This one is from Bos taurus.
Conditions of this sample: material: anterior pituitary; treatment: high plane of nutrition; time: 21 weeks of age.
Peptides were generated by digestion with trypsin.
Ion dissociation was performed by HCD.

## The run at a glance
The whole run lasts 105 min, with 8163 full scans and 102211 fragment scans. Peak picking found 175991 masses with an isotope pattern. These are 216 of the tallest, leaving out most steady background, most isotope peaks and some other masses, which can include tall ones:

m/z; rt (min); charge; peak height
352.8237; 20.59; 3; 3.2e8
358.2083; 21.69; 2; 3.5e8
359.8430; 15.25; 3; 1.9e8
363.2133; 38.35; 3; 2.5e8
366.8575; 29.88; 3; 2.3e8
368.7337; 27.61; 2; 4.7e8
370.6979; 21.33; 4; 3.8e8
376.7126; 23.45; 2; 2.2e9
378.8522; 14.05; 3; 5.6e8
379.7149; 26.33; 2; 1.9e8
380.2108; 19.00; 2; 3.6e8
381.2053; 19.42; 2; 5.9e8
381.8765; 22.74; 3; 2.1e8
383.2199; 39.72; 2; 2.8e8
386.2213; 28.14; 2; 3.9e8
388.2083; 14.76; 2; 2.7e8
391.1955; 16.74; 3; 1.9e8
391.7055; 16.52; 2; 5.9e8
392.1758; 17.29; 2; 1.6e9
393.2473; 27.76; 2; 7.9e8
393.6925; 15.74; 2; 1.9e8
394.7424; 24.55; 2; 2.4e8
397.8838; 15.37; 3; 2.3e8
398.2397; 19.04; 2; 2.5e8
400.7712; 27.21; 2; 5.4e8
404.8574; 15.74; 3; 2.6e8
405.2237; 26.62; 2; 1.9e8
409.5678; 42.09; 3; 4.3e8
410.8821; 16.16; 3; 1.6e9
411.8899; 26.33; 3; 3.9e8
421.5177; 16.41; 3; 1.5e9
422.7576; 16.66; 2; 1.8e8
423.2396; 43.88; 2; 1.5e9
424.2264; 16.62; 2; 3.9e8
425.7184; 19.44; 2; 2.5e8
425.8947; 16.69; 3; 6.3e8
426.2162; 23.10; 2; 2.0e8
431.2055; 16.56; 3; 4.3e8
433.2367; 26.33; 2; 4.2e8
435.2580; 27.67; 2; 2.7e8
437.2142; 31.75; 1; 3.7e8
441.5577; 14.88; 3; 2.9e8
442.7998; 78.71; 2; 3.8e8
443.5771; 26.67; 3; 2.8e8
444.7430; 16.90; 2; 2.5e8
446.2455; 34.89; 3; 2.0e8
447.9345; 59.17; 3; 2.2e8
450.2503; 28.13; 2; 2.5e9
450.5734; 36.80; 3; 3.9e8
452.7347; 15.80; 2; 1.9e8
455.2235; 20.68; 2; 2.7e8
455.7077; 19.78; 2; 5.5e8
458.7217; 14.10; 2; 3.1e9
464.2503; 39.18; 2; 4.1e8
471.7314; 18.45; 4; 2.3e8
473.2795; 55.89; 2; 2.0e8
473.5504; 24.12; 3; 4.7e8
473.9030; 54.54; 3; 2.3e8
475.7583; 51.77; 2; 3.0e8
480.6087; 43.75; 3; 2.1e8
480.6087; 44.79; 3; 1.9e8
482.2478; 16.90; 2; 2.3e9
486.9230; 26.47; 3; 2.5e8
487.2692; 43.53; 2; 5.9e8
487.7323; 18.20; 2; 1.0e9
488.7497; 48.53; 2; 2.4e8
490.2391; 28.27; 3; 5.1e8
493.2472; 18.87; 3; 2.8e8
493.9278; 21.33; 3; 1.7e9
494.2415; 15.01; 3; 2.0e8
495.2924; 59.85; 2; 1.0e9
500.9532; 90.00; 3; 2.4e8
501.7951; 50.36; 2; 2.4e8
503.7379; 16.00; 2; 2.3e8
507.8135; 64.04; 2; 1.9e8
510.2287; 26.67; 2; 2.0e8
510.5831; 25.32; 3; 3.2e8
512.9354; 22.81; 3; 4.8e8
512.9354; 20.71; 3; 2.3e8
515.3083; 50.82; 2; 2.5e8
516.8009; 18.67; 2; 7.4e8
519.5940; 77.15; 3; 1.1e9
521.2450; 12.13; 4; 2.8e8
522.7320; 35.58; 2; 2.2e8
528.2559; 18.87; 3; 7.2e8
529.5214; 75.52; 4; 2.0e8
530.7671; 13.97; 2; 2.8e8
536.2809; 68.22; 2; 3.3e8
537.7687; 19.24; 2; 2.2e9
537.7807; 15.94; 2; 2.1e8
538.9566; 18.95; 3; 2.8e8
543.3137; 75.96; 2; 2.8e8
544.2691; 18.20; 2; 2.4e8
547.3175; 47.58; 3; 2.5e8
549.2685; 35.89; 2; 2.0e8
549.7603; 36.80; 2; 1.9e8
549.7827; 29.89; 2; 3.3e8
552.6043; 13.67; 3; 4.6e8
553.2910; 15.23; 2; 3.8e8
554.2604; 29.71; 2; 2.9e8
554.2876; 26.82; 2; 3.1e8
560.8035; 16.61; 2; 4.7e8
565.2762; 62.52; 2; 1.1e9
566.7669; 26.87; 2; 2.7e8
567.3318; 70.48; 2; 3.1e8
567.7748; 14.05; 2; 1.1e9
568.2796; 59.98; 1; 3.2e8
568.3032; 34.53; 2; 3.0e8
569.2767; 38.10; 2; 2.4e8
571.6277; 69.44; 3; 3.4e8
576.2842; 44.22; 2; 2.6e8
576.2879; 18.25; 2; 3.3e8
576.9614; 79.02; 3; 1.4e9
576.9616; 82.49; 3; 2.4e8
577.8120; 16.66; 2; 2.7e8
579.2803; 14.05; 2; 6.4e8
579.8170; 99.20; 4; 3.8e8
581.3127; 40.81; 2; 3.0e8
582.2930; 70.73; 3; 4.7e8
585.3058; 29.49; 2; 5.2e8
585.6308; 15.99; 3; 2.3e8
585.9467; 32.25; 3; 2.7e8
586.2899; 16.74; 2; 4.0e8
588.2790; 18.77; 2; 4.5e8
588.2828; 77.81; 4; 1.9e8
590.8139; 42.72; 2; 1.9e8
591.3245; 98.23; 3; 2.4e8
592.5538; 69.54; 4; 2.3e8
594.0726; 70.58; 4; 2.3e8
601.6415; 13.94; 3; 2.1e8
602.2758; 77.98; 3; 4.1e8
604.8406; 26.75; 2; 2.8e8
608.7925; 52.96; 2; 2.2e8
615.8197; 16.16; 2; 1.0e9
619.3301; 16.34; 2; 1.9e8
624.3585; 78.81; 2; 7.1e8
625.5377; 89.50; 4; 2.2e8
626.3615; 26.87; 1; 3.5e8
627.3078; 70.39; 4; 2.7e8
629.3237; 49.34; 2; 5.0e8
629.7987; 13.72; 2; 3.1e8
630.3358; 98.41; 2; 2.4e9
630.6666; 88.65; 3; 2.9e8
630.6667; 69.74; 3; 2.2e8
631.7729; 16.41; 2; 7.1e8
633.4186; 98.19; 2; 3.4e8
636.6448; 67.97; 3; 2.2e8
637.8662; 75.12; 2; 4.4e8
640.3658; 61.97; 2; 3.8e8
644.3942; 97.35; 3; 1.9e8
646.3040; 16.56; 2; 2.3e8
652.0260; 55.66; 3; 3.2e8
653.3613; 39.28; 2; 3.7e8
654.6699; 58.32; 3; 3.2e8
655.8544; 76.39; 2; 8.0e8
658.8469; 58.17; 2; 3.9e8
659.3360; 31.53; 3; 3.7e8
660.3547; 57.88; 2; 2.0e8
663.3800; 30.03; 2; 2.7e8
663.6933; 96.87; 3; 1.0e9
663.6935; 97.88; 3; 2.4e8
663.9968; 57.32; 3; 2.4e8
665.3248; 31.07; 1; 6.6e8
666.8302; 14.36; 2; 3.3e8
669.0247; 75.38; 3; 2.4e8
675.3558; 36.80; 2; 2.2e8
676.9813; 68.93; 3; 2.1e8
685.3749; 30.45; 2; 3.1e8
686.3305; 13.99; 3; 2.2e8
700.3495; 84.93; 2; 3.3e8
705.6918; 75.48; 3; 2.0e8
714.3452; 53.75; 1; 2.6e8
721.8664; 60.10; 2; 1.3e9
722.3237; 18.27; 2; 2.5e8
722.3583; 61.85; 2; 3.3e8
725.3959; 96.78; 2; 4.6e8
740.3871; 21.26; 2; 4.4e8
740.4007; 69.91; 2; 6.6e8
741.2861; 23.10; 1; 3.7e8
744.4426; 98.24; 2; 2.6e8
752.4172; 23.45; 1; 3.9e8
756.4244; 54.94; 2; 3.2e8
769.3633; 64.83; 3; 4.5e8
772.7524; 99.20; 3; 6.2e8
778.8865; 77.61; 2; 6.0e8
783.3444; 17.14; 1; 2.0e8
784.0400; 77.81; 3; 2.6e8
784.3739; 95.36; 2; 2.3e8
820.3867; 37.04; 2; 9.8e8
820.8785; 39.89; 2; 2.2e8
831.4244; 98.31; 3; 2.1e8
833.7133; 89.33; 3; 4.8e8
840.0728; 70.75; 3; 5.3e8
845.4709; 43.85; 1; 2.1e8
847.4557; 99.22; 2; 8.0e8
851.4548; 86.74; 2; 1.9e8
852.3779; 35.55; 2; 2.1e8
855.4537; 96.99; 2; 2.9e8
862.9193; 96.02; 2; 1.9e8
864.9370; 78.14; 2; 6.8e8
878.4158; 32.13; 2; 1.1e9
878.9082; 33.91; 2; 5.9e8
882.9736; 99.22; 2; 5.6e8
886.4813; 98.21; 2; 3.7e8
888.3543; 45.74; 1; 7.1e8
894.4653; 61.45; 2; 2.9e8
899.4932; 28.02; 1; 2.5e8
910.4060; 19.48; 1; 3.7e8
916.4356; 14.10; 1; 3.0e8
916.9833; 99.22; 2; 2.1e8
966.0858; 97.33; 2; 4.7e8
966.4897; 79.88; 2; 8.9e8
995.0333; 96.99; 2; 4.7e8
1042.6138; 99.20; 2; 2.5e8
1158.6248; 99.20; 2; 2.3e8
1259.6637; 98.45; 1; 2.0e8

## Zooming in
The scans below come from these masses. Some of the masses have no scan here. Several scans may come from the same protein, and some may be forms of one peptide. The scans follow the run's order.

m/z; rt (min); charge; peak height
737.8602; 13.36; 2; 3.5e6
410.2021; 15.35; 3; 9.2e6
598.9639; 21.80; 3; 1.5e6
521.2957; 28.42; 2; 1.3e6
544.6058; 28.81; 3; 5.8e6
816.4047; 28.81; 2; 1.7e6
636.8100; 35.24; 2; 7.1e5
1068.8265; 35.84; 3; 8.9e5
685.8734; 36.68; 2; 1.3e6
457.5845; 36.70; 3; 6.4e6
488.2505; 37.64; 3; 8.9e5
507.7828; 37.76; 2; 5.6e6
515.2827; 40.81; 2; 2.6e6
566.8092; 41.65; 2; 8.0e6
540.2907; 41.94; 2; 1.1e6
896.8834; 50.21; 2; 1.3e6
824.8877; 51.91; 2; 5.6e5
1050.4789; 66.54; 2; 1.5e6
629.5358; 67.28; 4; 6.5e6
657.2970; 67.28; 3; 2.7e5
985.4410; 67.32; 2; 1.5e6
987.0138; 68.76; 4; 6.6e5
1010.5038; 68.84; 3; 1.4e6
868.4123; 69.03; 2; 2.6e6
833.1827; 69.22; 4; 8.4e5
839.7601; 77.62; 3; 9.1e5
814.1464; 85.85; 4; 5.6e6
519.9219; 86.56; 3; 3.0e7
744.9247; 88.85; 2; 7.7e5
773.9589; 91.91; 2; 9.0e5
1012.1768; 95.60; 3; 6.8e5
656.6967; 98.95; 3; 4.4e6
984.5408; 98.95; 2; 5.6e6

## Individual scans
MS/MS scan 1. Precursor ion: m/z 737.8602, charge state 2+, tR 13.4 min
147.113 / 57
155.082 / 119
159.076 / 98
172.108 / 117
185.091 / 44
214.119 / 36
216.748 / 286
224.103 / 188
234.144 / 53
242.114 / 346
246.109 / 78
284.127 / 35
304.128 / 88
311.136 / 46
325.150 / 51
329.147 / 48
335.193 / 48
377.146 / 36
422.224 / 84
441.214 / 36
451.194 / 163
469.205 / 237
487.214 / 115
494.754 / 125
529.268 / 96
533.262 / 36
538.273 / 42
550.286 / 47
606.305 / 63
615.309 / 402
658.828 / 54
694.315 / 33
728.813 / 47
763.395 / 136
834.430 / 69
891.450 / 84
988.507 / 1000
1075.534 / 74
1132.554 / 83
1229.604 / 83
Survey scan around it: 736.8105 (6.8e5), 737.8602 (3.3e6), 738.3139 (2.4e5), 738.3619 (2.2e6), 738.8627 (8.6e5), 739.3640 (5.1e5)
Likeliest peptide: TGSPGSPGAGGVQSTSK - almost certain
Fragment annotation:
y1: 147.113
y2: 234.144
y3: 335.193
y4: 422.224
y5: 550.286
y8: 763.395
y9: 834.430
y10: 891.450
y11: 988.507
y11 2+: 494.754
y12: 1075.534
y12 2+: 538.273
y13: 1132.554
y14: 1229.604
y14 2+: 615.309
y15 2+: 658.828
b2: 159.076
b3: 246.109
b6: 487.214
y5-NH3: 533.262
y12-H2O 2+: 529.268
y14-H2O 2+: 606.305
b4-H2O: 325.150
b6-H2O: 469.205
b9-H2O: 694.315
int(PG): 155.082
int(SP): 185.091
int(GGV): 214.119
int(GSP-H2O): 224.103
int(GSP): 242.114
int(SPGS): 329.147

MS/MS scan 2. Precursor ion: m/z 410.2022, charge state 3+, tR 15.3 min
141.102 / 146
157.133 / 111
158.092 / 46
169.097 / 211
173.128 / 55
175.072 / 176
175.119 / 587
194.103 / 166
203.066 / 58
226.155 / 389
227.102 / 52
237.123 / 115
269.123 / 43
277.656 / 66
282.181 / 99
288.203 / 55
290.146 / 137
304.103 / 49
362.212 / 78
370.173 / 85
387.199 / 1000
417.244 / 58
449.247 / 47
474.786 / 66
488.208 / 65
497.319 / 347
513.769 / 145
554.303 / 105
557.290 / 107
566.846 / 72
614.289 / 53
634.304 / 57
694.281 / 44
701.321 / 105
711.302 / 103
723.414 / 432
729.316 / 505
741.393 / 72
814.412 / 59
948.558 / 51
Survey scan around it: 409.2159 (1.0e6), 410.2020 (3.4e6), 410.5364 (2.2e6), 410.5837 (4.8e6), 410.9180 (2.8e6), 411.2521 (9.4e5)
Likeliest peptide: DSERPSGIPDR - almost certain
Fragment annotation:
y1: 175.119
y2: 290.146
y3: 387.199
y3 2+: 194.103
y7: 741.393
y8 2+: 449.247
y9 2+: 513.769
y10 2+: 557.290
b2: 203.066
b4: 488.208
b7: 729.316
y1-NH3: 158.092
y3-NH3: 370.173
b7-H2O: 711.302
a2: 175.072
a7: 701.321

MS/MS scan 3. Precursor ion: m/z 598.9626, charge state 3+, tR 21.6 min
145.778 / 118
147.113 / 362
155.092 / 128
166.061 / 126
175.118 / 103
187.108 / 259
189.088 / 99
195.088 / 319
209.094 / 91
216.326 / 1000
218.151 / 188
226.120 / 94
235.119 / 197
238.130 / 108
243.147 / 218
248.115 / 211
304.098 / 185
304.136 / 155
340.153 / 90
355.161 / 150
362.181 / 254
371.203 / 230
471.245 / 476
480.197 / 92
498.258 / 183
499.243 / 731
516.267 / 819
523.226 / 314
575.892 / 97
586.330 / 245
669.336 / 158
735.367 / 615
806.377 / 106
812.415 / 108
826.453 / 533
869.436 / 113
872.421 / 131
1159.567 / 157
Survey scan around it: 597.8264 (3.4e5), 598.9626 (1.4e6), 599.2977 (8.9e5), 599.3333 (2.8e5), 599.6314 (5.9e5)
Likeliest peptide: HGAGAEISTVHPEQYAK - almost certain
Fragment annotation:
y1: 147.113
y2: 218.151
y6: 735.367
y7: 872.421
y10: 1159.567
b2: 195.088
b6: 523.226
b3-H2O: 248.115
b9-H2O: 806.377
a3: 238.130
int(PEQ): 355.161

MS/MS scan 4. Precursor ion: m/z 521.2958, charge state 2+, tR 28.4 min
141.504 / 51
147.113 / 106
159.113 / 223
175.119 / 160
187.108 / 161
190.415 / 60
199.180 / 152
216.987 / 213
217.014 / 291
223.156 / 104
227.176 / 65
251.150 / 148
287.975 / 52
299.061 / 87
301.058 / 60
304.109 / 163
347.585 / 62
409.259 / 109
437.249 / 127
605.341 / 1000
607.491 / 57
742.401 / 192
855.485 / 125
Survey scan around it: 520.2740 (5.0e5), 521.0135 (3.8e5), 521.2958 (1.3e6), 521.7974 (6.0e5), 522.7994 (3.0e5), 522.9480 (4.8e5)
Likeliest peptide: SVIHPFVSR - almost certain
Fragment annotation:
y1: 175.119
y5: 605.341
y6: 742.401
y7: 855.485
b2: 187.108
b4: 437.249
a2: 159.113
a4: 409.259
int(IH-CO): 223.156
int(IH): 251.150

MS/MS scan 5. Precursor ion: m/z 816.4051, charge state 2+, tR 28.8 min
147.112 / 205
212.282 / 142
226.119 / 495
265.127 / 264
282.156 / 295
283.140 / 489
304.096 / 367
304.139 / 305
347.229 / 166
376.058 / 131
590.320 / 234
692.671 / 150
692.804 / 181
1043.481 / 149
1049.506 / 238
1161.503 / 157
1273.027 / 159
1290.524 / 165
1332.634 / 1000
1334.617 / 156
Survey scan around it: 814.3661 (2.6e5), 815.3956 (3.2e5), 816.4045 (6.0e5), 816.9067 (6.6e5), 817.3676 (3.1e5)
Likeliest peptide: GNKPWGESGGSVESLK - highly likely
Fragment annotation:
y1: 147.112
y3: 347.229
y11: 1049.506
y13: 1332.634
b3-H2O: 282.156
b3-NH3: 283.140

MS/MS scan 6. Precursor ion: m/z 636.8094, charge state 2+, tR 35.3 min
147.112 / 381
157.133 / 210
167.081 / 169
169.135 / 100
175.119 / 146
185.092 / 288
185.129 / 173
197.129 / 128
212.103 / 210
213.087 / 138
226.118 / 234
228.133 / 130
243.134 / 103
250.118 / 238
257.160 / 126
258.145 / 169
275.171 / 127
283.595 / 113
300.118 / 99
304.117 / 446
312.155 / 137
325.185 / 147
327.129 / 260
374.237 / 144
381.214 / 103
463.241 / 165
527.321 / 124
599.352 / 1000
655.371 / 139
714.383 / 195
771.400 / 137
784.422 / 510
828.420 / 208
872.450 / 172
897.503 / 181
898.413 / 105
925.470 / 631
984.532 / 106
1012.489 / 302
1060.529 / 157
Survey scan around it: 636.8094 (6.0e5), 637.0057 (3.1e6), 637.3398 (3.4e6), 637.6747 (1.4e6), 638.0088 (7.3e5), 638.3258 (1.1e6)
Likeliest peptide: DPSTTYNLAYK - almost certain
Fragment annotation:
y1: 147.112
y3: 381.214
y6: 771.400
y7: 872.450
y9: 1060.529
b2: 213.087
b3: 300.118
a2: 185.092

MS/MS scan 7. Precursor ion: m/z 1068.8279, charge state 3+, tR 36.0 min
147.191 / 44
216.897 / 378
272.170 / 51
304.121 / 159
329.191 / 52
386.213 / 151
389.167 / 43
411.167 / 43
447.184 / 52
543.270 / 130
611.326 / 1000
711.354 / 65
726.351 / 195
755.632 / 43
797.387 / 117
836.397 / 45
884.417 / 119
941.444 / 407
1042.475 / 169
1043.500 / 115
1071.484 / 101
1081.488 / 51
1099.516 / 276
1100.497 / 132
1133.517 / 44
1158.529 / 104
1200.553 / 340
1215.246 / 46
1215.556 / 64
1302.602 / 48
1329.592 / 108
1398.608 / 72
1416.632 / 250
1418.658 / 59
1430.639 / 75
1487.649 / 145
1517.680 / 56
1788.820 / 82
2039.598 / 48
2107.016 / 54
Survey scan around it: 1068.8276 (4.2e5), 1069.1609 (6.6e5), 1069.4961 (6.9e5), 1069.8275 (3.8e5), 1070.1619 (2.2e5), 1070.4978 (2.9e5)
Likeliest peptide: MGPTRPASC[Carbamidomethyl]LSGSQSSLASETGTGSADPQGGPR - almost certain
Fragment annotation:
y2: 272.170
y3: 329.191
y4: 386.213
y6: 611.326
y7: 726.351
y8: 797.387
y9: 884.417
y10: 941.444
y11: 1042.475
y12: 1099.516
y13: 1200.553
y14: 1329.592
y15: 1416.632
y16: 1487.649
b5: 543.270
b7: 711.354
b10: 1071.484
b11: 1158.529
b12: 1215.556
b13: 1302.602
b14: 1430.639
b15: 1517.680
b18: 1788.820
y12-H2O: 1081.488
y15-H2O: 1398.608
int(ASET): 389.167

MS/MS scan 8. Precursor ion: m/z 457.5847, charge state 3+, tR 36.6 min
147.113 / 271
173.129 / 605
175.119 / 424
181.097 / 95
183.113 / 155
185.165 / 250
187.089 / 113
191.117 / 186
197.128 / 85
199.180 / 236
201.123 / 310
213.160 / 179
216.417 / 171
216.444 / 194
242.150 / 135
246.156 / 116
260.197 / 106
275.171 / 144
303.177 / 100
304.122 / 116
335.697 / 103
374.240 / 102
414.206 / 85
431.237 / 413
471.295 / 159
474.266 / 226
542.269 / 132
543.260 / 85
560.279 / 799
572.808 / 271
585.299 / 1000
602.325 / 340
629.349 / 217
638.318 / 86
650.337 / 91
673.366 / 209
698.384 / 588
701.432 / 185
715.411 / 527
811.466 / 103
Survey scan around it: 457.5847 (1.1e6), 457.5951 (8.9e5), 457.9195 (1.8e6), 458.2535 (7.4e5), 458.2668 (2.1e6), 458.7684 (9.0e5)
Likeliest peptide: AERLDILEQQR - almost certain
Fragment annotation:
y1: 175.119
y2: 303.177
y3: 431.237
y4: 560.279
y5: 673.366
b5: 585.299
b6: 698.384
b7: 811.466
y3-NH3: 414.206
y4-H2O: 542.269

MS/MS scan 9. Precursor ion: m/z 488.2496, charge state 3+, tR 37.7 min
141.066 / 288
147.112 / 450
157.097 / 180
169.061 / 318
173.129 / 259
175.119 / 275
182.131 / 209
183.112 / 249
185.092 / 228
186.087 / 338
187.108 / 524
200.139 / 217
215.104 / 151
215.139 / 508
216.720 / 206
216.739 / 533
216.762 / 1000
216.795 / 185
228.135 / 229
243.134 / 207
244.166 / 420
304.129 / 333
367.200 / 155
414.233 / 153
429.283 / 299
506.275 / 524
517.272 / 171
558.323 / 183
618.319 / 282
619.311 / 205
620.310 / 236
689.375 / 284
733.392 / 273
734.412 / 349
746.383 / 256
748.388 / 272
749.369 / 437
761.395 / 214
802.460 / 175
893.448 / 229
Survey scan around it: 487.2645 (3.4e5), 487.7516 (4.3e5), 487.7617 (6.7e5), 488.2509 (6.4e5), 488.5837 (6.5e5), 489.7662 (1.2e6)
Likeliest peptide: ANSPSLFGMEGKPK - almost certain
Fragment annotation:
y1: 147.112
y2: 244.166
y4: 429.283
y5: 558.323
y6: 689.375
y7: 746.383
y8: 893.448
b2: 186.087
b2-NH3: 169.061

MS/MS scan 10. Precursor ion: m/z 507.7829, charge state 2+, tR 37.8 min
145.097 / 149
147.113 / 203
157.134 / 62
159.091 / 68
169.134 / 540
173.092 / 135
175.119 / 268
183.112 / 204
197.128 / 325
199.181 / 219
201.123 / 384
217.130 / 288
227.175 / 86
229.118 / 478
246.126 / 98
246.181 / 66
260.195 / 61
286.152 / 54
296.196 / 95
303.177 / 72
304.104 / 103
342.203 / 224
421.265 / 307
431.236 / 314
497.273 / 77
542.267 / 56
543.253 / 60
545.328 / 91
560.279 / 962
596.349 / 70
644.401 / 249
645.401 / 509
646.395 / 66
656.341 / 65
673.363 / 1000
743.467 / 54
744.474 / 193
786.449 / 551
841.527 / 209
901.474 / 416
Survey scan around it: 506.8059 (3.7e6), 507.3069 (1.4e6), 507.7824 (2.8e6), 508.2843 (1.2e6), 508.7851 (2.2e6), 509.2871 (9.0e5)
Relative to scan 8, the neutral mass is about 356.18 Da lighter. Shared peaks include that scan's y1, y2, y3, y4 and y5. Shifted by that mass: scan 8's b5 to 229.118 (b2 here), b6 to 342.203 (b3 here).
Likeliest peptide: LDILEQQR - almost certain
Fragment annotation:
y1: 175.119
y2: 303.177
y3: 431.236
y4: 560.279
y5: 673.363
y6: 786.449
y7: 901.474
b2: 229.118
b3: 342.203
y2-NH3: 286.152
y4-H2O: 542.267
y4-NH3: 543.253
y5-NH3: 656.341
a2: 201.123
int(IL-CO): 199.181
int(IL): 227.175

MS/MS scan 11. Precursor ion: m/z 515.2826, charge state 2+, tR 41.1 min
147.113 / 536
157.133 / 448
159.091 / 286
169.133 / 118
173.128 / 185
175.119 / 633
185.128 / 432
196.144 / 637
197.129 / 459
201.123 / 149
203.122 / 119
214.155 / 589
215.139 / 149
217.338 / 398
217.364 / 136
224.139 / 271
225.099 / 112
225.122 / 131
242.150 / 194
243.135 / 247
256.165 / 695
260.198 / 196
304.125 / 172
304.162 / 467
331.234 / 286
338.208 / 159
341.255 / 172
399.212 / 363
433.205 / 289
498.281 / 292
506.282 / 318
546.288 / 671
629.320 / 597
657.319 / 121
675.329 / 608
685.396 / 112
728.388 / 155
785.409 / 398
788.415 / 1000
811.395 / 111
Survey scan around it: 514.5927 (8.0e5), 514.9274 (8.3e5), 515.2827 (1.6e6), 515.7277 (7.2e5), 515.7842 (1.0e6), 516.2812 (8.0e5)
Likeliest peptide: QILELEER - highly likely
Fragment annotation:
y1: 175.119
y2: 304.162
y3: 433.205
y4: 546.288
y5: 675.329
y6: 788.415
b2: 242.150
y5-H2O: 657.319
b2-H2O: 224.139
b2-NH3: 225.122
b3-NH3: 338.208
a2: 214.155
precursor-H2O 2+: 506.282
int(LE-CO): 215.139
int(LE): 243.135
Further peaks fit a co-eluting peptide: LAQSNGWGVMVSHR/3 at m/z 514.59, with b2 185.128, y3 399.212, y4 498.281, y5 629.320, y6 728.388, y7 785.409

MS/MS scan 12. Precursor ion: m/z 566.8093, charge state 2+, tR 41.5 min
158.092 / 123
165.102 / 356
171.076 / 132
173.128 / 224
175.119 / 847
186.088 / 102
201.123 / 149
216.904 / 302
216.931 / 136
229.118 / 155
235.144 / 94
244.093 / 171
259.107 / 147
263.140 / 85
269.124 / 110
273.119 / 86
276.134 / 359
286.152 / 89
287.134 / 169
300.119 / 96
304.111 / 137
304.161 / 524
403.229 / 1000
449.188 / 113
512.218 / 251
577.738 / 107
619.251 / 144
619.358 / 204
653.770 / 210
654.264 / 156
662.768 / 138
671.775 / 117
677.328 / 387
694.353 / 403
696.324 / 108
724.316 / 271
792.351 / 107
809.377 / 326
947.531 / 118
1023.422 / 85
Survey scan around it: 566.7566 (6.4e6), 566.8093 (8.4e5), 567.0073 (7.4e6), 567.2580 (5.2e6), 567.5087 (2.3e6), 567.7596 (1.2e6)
Likeliest peptide: GQSIQPFISR - highly likely
Fragment annotation:
y1: 175.119
y5: 619.358
y8: 947.531
b2: 186.088
b3: 273.119
a2: 158.092
Further peaks fit a co-eluting peptide: FQSSHHPSDMTSLDQYVER/4 at m/z 566.76, with b2 276.134, y2 304.161, y3 403.229, y5 694.353, b6 724.316, y6 809.377, b9 1023.422

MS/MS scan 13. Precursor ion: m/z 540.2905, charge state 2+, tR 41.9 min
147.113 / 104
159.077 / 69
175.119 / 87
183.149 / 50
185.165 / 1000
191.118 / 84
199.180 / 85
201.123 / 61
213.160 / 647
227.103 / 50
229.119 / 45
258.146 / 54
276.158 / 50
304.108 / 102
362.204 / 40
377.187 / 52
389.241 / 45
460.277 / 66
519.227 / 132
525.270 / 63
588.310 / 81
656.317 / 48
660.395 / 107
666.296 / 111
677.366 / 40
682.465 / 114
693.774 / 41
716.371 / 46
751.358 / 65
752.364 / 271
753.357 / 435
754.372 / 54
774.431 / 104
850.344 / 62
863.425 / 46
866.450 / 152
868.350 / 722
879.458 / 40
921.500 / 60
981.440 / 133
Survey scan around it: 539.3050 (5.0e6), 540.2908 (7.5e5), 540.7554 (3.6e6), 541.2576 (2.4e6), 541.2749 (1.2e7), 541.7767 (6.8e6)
Likeliest peptide: SAFNSIAIEK - highly likely
Fragment annotation:
y1: 147.113
y2: 276.158
y3: 389.241
y4: 460.277
y6: 660.395
y7: 774.431
y8: 921.500
b2: 159.077
y2-H2O: 258.146

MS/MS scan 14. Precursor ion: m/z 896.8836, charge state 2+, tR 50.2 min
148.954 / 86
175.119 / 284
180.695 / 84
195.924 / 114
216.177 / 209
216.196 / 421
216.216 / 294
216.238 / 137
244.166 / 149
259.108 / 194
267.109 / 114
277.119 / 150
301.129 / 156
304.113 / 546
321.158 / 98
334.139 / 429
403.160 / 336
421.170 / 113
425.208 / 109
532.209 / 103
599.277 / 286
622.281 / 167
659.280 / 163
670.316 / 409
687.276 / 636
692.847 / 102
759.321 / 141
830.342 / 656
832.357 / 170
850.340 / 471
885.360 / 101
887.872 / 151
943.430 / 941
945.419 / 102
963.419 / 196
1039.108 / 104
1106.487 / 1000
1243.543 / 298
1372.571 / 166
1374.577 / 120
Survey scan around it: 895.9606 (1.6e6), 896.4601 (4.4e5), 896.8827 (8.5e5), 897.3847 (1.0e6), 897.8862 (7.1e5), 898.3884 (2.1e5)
Likeliest peptide: [Acetyl]-SFGSEHYLC[Carbamidomethyl]ASSSYR - almost certain
Fragment annotation:
y1: 175.119
y3: 425.208
y5: 599.277
y6: 670.316
y7: 830.342
y8: 943.430
y9: 1106.487
y10: 1243.543
y10 2+: 622.281
y11: 1372.571
y14 2+: 832.357
b2: 277.119
b3: 334.139
b4: 421.170
b6: 687.276
b7: 850.340
b8: 963.419
y2-NH3: 321.158
b2-H2O: 259.108
b4-H2O: 403.160
b5-H2O: 532.209
b8-H2O: 945.419
a6: 659.280
precursor-H2O 2+: 887.872
int(EH): 267.109
int(HY): 301.129

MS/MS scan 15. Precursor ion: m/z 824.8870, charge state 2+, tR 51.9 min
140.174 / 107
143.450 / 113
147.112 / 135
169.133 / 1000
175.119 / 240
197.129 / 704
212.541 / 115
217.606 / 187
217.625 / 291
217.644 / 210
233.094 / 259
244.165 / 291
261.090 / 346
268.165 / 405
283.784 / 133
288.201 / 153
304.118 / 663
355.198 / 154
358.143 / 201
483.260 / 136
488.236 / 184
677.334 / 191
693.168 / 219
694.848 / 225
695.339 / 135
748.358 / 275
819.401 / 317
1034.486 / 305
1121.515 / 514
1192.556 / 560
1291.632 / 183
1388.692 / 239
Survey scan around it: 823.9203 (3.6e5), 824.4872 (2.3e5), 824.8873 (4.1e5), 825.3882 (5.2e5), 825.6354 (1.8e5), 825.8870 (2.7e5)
Likeliest peptide: MEPVASSQAAMEELR - almost certain
Fragment annotation:
y1: 175.119
y2: 288.201
y5: 677.334
y6: 748.358
y7: 819.401
y9: 1034.486
y10: 1121.515
y11: 1192.556
y12: 1291.632
y13: 1388.692
y13 2+: 694.848
b2: 261.090
b3: 358.143
a2: 233.094
int(PV-CO): 169.133
int(PV): 197.129
int(PVA): 268.165
int(PVAS): 355.198

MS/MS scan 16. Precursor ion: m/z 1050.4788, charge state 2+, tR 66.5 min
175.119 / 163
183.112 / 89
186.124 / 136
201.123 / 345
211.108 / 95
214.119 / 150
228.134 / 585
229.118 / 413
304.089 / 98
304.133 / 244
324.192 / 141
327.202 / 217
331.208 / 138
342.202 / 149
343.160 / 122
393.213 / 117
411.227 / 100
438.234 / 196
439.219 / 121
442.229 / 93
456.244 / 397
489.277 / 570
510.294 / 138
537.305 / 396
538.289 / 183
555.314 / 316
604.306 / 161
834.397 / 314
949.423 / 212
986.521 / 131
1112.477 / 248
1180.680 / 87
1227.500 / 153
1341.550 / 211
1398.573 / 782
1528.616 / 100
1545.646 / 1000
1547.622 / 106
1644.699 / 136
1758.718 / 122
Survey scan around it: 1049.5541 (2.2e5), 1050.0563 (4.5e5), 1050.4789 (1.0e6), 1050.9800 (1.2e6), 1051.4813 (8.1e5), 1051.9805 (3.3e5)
Likeliest peptide: EVLNVFGNDYDTEDGTGVR - almost certain
Fragment annotation:
y1: 175.119
y3: 331.208
y5: 489.277
y6: 604.306
y8: 834.397
y9: 949.423
y10: 1112.477
y11: 1227.500
y12: 1341.550
y13: 1398.573
y14: 1545.646
y15: 1644.699
b2: 229.118
b3: 342.202
b4: 456.244
b5: 555.314
y14-NH3: 1528.616
b2-H2O: 211.108
b3-H2O: 324.192
b4-H2O: 438.234
b4-NH3: 439.219
b5-H2O: 537.305
b5-NH3: 538.289
a2: 201.123
int(NV-CO): 186.124
int(NV): 214.119
int(LN): 228.134
int(VLN): 327.202

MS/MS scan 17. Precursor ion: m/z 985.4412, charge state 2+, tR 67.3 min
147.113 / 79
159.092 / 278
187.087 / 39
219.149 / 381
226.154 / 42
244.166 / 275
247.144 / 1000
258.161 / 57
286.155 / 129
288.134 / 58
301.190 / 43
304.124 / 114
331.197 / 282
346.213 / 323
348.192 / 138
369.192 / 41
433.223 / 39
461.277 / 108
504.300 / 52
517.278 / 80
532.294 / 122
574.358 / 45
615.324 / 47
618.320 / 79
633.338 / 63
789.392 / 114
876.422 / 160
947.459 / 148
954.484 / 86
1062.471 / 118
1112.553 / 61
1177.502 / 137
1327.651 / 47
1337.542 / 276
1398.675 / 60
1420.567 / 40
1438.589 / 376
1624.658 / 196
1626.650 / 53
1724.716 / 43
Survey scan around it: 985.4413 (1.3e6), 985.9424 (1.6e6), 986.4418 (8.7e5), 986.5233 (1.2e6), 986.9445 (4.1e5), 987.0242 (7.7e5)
Likeliest peptide: VFVWTC[Carbamidomethyl]DDASGNTWSPK - almost certain
Fragment annotation:
y1: 147.113
y2: 244.166
y3: 331.197
y4: 517.278
y5: 618.320
y7: 789.392
y8: 876.422
y9: 947.459
y11: 1177.502
y12: 1337.542
y13: 1438.589
y14: 1624.658
b2: 247.144
b3: 346.213
b4: 532.294
b5: 633.338
y2-H2O: 226.154
y13-H2O: 1420.567
b5-H2O: 615.324
a2: 219.149
a4: 504.300
int(VW-CO): 258.161
int(VW): 286.155
int(WT): 288.134
int(FVW): 433.223
imm. W: 159.092

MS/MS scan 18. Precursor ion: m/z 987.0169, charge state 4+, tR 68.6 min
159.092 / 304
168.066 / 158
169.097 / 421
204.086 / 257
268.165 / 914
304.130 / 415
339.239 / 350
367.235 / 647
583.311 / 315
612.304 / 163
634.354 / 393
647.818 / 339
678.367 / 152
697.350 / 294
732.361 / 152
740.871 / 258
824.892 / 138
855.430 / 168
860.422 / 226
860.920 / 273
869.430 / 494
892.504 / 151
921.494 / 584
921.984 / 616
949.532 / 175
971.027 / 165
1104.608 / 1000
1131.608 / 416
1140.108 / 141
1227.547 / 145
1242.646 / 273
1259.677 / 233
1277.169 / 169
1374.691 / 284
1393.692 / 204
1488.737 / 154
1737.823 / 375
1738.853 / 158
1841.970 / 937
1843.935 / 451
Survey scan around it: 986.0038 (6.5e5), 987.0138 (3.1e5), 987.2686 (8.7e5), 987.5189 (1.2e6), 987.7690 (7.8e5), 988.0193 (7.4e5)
Likeliest peptide: KINNAHTIGC[Carbamidomethyl]NAVSWAPAVVPGSLIDQPSGQKPNYIK - highly likely
Fragment annotation:
y5: 634.354
y10: 1131.608
y11: 1259.677
y12: 1374.691
y17: 1841.970
y17 2+: 921.494
y18 2+: 971.027
y21 2+: 1104.608
y22 2+: 1140.108
b6: 678.367
b8: 892.504
b9: 949.532
b11 2+: 612.304
b12 2+: 647.818
b13: 1393.692
b13 2+: 697.350
b14 2+: 740.871
b16: 1737.823
b16 2+: 869.430
y11-NH3: 1242.646
y35-NH3 2+: 1843.935
b14-NH3 2+: 732.361
b15-H2O 2+: 824.892
b16-H2O 2+: 860.422
b16-NH3 2+: 860.920
b25-H2O 2+: 1277.169
int(AP): 169.097
int(PAV): 268.165
int(PAVV): 367.235
int(PGSLID): 583.311
imm. W: 159.092

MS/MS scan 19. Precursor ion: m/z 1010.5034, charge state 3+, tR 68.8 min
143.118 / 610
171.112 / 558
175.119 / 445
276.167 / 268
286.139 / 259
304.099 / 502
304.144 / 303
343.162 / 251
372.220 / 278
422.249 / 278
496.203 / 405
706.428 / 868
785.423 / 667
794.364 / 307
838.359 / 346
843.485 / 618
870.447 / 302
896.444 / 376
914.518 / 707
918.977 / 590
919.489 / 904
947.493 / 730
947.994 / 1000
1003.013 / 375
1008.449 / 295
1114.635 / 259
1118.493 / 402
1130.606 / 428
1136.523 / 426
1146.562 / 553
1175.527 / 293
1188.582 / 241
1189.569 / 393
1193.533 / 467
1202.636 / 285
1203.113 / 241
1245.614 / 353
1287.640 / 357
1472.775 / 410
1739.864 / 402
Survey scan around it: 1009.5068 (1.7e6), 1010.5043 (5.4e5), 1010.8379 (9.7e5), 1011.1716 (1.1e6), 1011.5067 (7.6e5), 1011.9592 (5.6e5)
Likeliest peptide: GLDGP[Oxidation]P[Oxidation]GPDGLQGPP[Oxidation]GPP[Oxidation]GTSSIAHGFLITR - about even / GLDGPP[Oxidation]GP[Oxidation]DGLQGPP[Oxidation]GPP[Oxidation]GTSSIAHGFLITR - less likely
Localization is not certain.
Fragment annotation for the leading candidate:
y1: 175.119
y2: 276.167
y6: 706.428
y7: 843.485
y7 2+: 422.249
y8: 914.518
y10: 1114.635
y14: 1472.775
y15 2+: 785.423
y17 2+: 870.447
y18 2+: 918.977
y19 2+: 947.493
y24 2+: 1202.636
y26 2+: 1287.640
b2: 171.112
b3: 286.139
b4: 343.162
b9: 838.359
b11: 1008.449
b12: 1136.523
b13: 1193.533
y3-NH3: 372.220
y20-NH3 2+: 1003.013
b12-H2O: 1118.493
b13-H2O: 1175.527
a2: 143.118
int(P[Oxidation]P[Oxidation]GPD): 496.203
y19 2+ iso1: 947.994

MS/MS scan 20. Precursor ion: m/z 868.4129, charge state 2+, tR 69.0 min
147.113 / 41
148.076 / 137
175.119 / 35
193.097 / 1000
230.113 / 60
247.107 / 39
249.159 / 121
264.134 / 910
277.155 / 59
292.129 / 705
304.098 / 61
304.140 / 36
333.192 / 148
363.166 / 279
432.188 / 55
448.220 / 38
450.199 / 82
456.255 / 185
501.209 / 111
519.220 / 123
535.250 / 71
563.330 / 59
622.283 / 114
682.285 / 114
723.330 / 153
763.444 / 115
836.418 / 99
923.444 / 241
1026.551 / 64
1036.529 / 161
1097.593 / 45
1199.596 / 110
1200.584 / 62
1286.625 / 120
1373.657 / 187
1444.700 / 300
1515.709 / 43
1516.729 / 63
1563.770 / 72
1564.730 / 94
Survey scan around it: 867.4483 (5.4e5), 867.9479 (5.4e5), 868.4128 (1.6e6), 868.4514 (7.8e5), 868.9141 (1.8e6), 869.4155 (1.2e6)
Likeliest peptide: [Carbamidomethyl]-YAASSYLSLTSSDWK - more likely than not
Fragment annotation:
y1: 147.113
y2: 333.192
y3: 448.220
y4: 535.250
y5: 622.283
y6: 723.330
y7: 836.418
y8: 923.444
y9: 1036.529
y10: 1199.596
y11: 1286.625
y12: 1373.657
y13: 1444.700
b2: 292.129
b3: 363.166
b4: 450.199
b4-H2O: 432.188
b5-H2O: 519.220
b6-H2O: 682.285
a1: 193.097
a2: 264.134
int(AAS): 230.113
int(YL-CO): 249.159
int(YL): 277.155

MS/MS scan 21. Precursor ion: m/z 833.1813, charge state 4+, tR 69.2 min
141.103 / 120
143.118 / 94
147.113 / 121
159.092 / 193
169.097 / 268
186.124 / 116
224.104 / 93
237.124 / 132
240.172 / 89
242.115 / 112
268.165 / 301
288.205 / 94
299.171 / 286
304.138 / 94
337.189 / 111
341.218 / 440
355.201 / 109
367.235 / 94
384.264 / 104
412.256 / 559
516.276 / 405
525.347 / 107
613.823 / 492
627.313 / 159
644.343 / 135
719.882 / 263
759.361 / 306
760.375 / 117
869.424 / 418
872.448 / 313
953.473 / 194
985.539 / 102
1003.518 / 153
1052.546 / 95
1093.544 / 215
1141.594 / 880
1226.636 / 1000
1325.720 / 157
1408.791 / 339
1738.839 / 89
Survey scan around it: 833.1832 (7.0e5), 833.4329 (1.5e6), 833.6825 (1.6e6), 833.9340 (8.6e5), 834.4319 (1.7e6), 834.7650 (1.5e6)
Relative to scan 18, this peptide measures about 615.34 Da lighter. Recurring here: scan 18's b16 2+. Moved by the same mass, divided by the ion's charge: scan 18's y10 to 516.276 (y5 here), y11 to 644.343 (y6 here), y12 to 759.361 (y7 here), y17 to 1226.636 (y12 here), y17 2+ to 613.823 (y12 2+ here).
Likeliest peptide: KINNAHTIGC[Carbamidomethyl]NAVSWAPAVVPGSLIDQPSGQK - highly likely
Fragment annotation:
y1: 147.113
y5: 516.276
y6: 644.343
y7: 759.361
y8: 872.448
y9: 985.539
y12: 1226.636
y12 2+: 613.823
y13: 1325.720
b16 2+: 869.424
b18 2+: 953.473
b20 2+: 1052.546
y6-NH3: 627.313
int(AP-CO): 141.103
int(AP): 169.097
int(PGS-H2O): 224.104
int(PGS): 242.115
int(PAV): 268.165
int(PAVV): 367.235
imm. W: 159.092

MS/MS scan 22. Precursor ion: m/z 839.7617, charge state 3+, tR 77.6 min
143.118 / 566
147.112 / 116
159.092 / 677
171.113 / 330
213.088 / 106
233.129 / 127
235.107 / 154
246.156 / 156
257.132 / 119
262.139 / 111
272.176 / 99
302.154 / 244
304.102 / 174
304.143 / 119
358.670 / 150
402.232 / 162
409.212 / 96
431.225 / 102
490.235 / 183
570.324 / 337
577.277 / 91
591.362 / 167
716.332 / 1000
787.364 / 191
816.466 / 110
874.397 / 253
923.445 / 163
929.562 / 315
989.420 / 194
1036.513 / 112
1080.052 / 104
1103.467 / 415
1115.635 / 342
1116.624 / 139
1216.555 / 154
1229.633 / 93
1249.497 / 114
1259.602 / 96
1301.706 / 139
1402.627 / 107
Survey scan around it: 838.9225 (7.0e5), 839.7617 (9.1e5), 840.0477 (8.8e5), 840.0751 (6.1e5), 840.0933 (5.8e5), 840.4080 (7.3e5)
Likeliest peptide: ILLHNPQLWWLNDSAPESNNR - almost certain
Fragment annotation:
y4: 490.235
y6: 716.332
y6 2+: 358.670
y7: 787.364
y8: 874.397
y9: 989.420
y10: 1103.467
y11: 1216.555
y12: 1402.627
b5: 591.362
b7: 816.466
b8: 929.562
b9: 1115.635
b10: 1301.706
imm. W: 159.092

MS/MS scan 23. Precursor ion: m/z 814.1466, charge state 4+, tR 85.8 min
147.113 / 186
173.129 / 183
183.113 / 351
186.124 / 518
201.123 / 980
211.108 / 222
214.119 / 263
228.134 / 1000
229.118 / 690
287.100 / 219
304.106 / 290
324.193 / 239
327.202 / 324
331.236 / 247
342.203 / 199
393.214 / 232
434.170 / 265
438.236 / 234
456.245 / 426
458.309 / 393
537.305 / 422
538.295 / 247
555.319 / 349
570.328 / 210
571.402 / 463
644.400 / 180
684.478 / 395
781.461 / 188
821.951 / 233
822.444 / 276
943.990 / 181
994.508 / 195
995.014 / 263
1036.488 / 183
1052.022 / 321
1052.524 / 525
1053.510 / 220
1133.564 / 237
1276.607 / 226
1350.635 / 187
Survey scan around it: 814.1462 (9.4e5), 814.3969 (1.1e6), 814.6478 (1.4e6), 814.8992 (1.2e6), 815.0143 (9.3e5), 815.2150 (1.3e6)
Against scan 16, this peptide measures about 1153.61 Da heavier. Recurring here: scan 16's b2, b3, b4 and b5.
Likeliest peptide: EVLNVFGNDYDTEDGTGVRDYIHVVDLAK - almost certain
Fragment annotation:
y1: 147.113
y3: 331.236
y6: 644.400
y7: 781.461
y15 2+: 821.951
y17 2+: 943.990
y18 2+: 994.508
y19 2+: 1052.022
y20 2+: 1133.564
y23 2+: 1276.607
b2: 229.118
b3: 342.203
b4: 456.245
b5: 555.319
b28 3+: 1036.488
b2-H2O: 211.108
b3-H2O: 324.193
b4-H2O: 438.236
b5-H2O: 537.305
b5-NH3: 538.295
a2: 201.123
int(NV-CO): 186.124
int(NV): 214.119
int(LN): 228.134
int(GND): 287.100
int(VLN): 327.202
int(FGND): 434.170
y18 2+ iso1: 995.014
y19 2+ iso1: 1052.524

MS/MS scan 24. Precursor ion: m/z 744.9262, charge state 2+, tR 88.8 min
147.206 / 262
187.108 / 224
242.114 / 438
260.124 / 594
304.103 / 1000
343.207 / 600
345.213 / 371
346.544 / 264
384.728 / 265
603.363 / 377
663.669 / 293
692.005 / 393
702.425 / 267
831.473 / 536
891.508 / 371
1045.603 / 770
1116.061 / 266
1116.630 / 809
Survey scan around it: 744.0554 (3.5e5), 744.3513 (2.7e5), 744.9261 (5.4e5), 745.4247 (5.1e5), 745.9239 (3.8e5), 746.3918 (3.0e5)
Likeliest peptide: TTGIATIEVFLPAR - almost certain
Fragment annotation:
y3: 343.207
y5: 603.363
y6: 702.425
y7: 831.473
y9: 1045.603
y10: 1116.630
b3: 260.124
b3-H2O: 242.114

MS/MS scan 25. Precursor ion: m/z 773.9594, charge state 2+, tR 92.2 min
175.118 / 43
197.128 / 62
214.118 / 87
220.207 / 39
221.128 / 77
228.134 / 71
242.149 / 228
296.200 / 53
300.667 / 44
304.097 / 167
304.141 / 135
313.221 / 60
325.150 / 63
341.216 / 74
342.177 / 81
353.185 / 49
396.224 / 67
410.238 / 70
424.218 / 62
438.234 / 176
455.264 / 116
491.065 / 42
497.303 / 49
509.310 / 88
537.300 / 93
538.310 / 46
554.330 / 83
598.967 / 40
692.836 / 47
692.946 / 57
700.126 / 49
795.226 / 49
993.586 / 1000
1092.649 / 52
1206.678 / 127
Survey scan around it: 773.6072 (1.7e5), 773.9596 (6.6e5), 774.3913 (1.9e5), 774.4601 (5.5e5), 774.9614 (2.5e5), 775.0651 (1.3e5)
Likeliest peptide: GALVNVPPPFLGLPR - highly likely
Fragment annotation:
y1: 175.118
y9: 993.586
y9 2+: 497.303
y10: 1092.649
y11: 1206.678
b3: 242.149
b4: 341.216
b5: 455.264
b6: 554.330
y10-NH3 2+: 538.310
b5-NH3: 438.234
b6-NH3: 537.300
a4: 313.221
int(VP): 197.128
int(VN): 214.118
int(PPF): 342.177
int(VNVP): 410.238

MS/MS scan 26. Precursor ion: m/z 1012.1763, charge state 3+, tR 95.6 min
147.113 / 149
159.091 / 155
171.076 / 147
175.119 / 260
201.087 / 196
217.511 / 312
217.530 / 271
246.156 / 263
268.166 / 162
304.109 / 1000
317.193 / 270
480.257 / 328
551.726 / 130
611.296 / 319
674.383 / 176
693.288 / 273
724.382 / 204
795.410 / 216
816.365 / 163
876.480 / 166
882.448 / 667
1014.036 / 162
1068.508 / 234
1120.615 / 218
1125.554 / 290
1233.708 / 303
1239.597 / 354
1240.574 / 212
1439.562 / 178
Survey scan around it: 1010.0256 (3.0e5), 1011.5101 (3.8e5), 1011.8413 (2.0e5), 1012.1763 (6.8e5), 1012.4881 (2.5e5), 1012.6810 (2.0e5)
Likeliest peptide: LTAILSHSPSLLNETSENGWSALMYAAR selected as M+2 - more likely than not / LTAILSHSPSLLNETSEN[Deamidated]GWSALMYAAR selected as M+1 - less likely
Deamidation and a 13C precursor both add about 1 Da.
Fragment annotation for the leading candidate:
y1: 175.119
y2: 246.156
y3: 317.193
y4: 480.257
y5: 611.296
y6: 724.382
y7: 795.410
y8: 882.448
y9: 1068.508
y10: 1125.554
y11: 1239.597
b11: 1120.615
b12: 1233.708
b13 2+: 674.383
b3-H2O: 268.166
imm. W: 159.091

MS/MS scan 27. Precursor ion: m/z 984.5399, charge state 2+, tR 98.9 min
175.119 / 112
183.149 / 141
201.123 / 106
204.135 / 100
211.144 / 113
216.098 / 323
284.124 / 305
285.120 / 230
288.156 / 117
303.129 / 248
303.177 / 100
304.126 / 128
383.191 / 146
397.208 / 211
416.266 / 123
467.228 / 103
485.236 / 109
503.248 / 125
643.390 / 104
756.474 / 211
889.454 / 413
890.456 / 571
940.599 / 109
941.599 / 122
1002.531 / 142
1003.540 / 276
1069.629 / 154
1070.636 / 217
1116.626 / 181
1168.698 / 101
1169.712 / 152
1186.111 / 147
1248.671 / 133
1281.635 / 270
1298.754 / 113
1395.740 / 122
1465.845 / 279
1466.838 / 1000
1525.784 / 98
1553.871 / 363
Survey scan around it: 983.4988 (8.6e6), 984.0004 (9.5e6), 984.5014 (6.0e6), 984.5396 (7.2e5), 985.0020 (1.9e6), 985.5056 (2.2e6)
Likeliest peptide: SQSLSPAEVEAILQVIQR - almost certain
Fragment annotation:
y1: 175.119
y2: 303.177
y3: 416.266
y5: 643.390
y6: 756.474
y8: 940.599
y9: 1069.629
y10: 1168.698
y13: 1465.845
b2: 216.098
b3: 303.129
b5: 503.248
b3-H2O: 285.120
b5-H2O: 485.236
int(SLS): 288.156
int(PAEV): 397.208
y8 iso1: 941.599

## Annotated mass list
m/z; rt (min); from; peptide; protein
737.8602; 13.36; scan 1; TGSPGSPGAGGVQSTSK; DYNC1LI2
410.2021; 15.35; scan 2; DSERPSGIPDR; a variant or close relative of IGL@
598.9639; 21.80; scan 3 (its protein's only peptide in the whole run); HGAGAEISTVHPEQYAK; PIP4K2C (rests on one peptide)
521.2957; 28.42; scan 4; SVIHPFVSR; VARS1
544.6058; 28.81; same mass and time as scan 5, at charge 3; GNKPWGESGGSVESLK; RPH3AL
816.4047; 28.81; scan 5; GNKPWGESGGSVESLK; RPH3AL
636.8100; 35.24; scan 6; DPSTTYNLAYK; ATP6AP2
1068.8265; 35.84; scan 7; MGPTRPASC[Carbamidomethyl]LSGSQSSLASETGTGSADPQGGPR; RPH3AL
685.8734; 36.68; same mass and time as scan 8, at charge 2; AERLDILEQQR; RPH3AL
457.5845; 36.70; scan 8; AERLDILEQQR; RPH3AL
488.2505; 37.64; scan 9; ANSPSLFGMEGKPK; SH3KBP1
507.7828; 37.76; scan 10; LDILEQQR; RPH3AL
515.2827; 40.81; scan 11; QILELEER; INA
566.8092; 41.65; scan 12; GQSIQPFISR; COL4A5
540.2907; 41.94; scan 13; SAFNSIAIEK; OSBPL6
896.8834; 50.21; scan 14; [Acetyl]-SFGSEHYLC[Carbamidomethyl]ASSSYR; INA
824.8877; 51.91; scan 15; MEPVASSQAAMEELR; SH3KBP1
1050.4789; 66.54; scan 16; EVLNVFGNDYDTEDGTGVR; GALE
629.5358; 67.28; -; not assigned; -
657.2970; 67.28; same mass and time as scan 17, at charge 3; VFVWTC[Carbamidomethyl]DDASGNTWSPK; SEC13
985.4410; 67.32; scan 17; VFVWTC[Carbamidomethyl]DDASGNTWSPK; SEC13
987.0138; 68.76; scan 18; KINNAHTIGC[Carbamidomethyl]NAVSWAPAVVPGSLIDQPSGQKPNYIK; SEC13
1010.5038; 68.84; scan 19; GLDGP[Oxidation]P[Oxidation]GPDGLQGPP[Oxidation]GPP[Oxidation]GTSSIAHGFLITR (only a guess); COL4A5, if the peptide is right
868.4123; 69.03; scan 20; [Carbamidomethyl]-YAASSYLSLTSSDWK (uncertain); IGL@, if the peptide is right
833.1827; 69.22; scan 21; KINNAHTIGC[Carbamidomethyl]NAVSWAPAVVPGSLIDQPSGQK; SEC13
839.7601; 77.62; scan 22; ILLHNPQLWWLNDSAPESNNR; NUB1
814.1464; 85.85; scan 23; EVLNVFGNDYDTEDGTGVRDYIHVVDLAK; GALE
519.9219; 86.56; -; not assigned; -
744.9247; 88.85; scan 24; TTGIATIEVFLPAR; NUB1
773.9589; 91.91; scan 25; GALVNVPPPFLGLPR; VARS1
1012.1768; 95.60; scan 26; LTAILSHSPSLLNETSENGWSALMYAAR selected as M+2 (uncertain); NUDT12
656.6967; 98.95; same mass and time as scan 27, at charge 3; SQSLSPAEVEAILQVIQR; RPH3AL
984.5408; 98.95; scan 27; SQSLSPAEVEAILQVIQR; RPH3AL

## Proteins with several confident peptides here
- Scans 4 and 25: 2 peptides of Valine--tRNA ligase (VARS1, E1BLV6). These scans cover residues 564-572 and 620-634 of its 1265 residues.
- Scans 5, 7, 8, 10 and 27: 5 peptides of Rab effector Noc2 (RPH3AL, Q58D79). These scans cover residues 44-72 and 235-283 of its 292 residues.
- Scans 9 and 15: 2 peptides of SH3 domain-containing kinase-binding protein 1 (SH3KBP1, A0A3Q1MUZ8). These scans cover residues 630-658 of its 710 residues.
- Scans 11 and 14: 2 peptides of Alpha-internexin (INA, Q08DH7). These scans cover residues 2-16 and 339-346 of its 499 residues.
- Scans 16 and 23: 2 peptides of UDP-glucose 4-epimerase (GALE, Q3T105). These scans cover residues 221-249 of its 348 residues.
- Scans 17, 18 and 21: 3 peptides of Protein SEC13 homolog (SEC13, Q3ZCC9). These scans cover residues 144-180 and 240-256 of its 322 residues.
- Scans 22 and 24: 2 peptides of Negative regulator of ubiquitin like proteins 1 (NUB1, A0ABI0NXB6). These scans cover residues 79-92 and 465-485 of its 625 residues.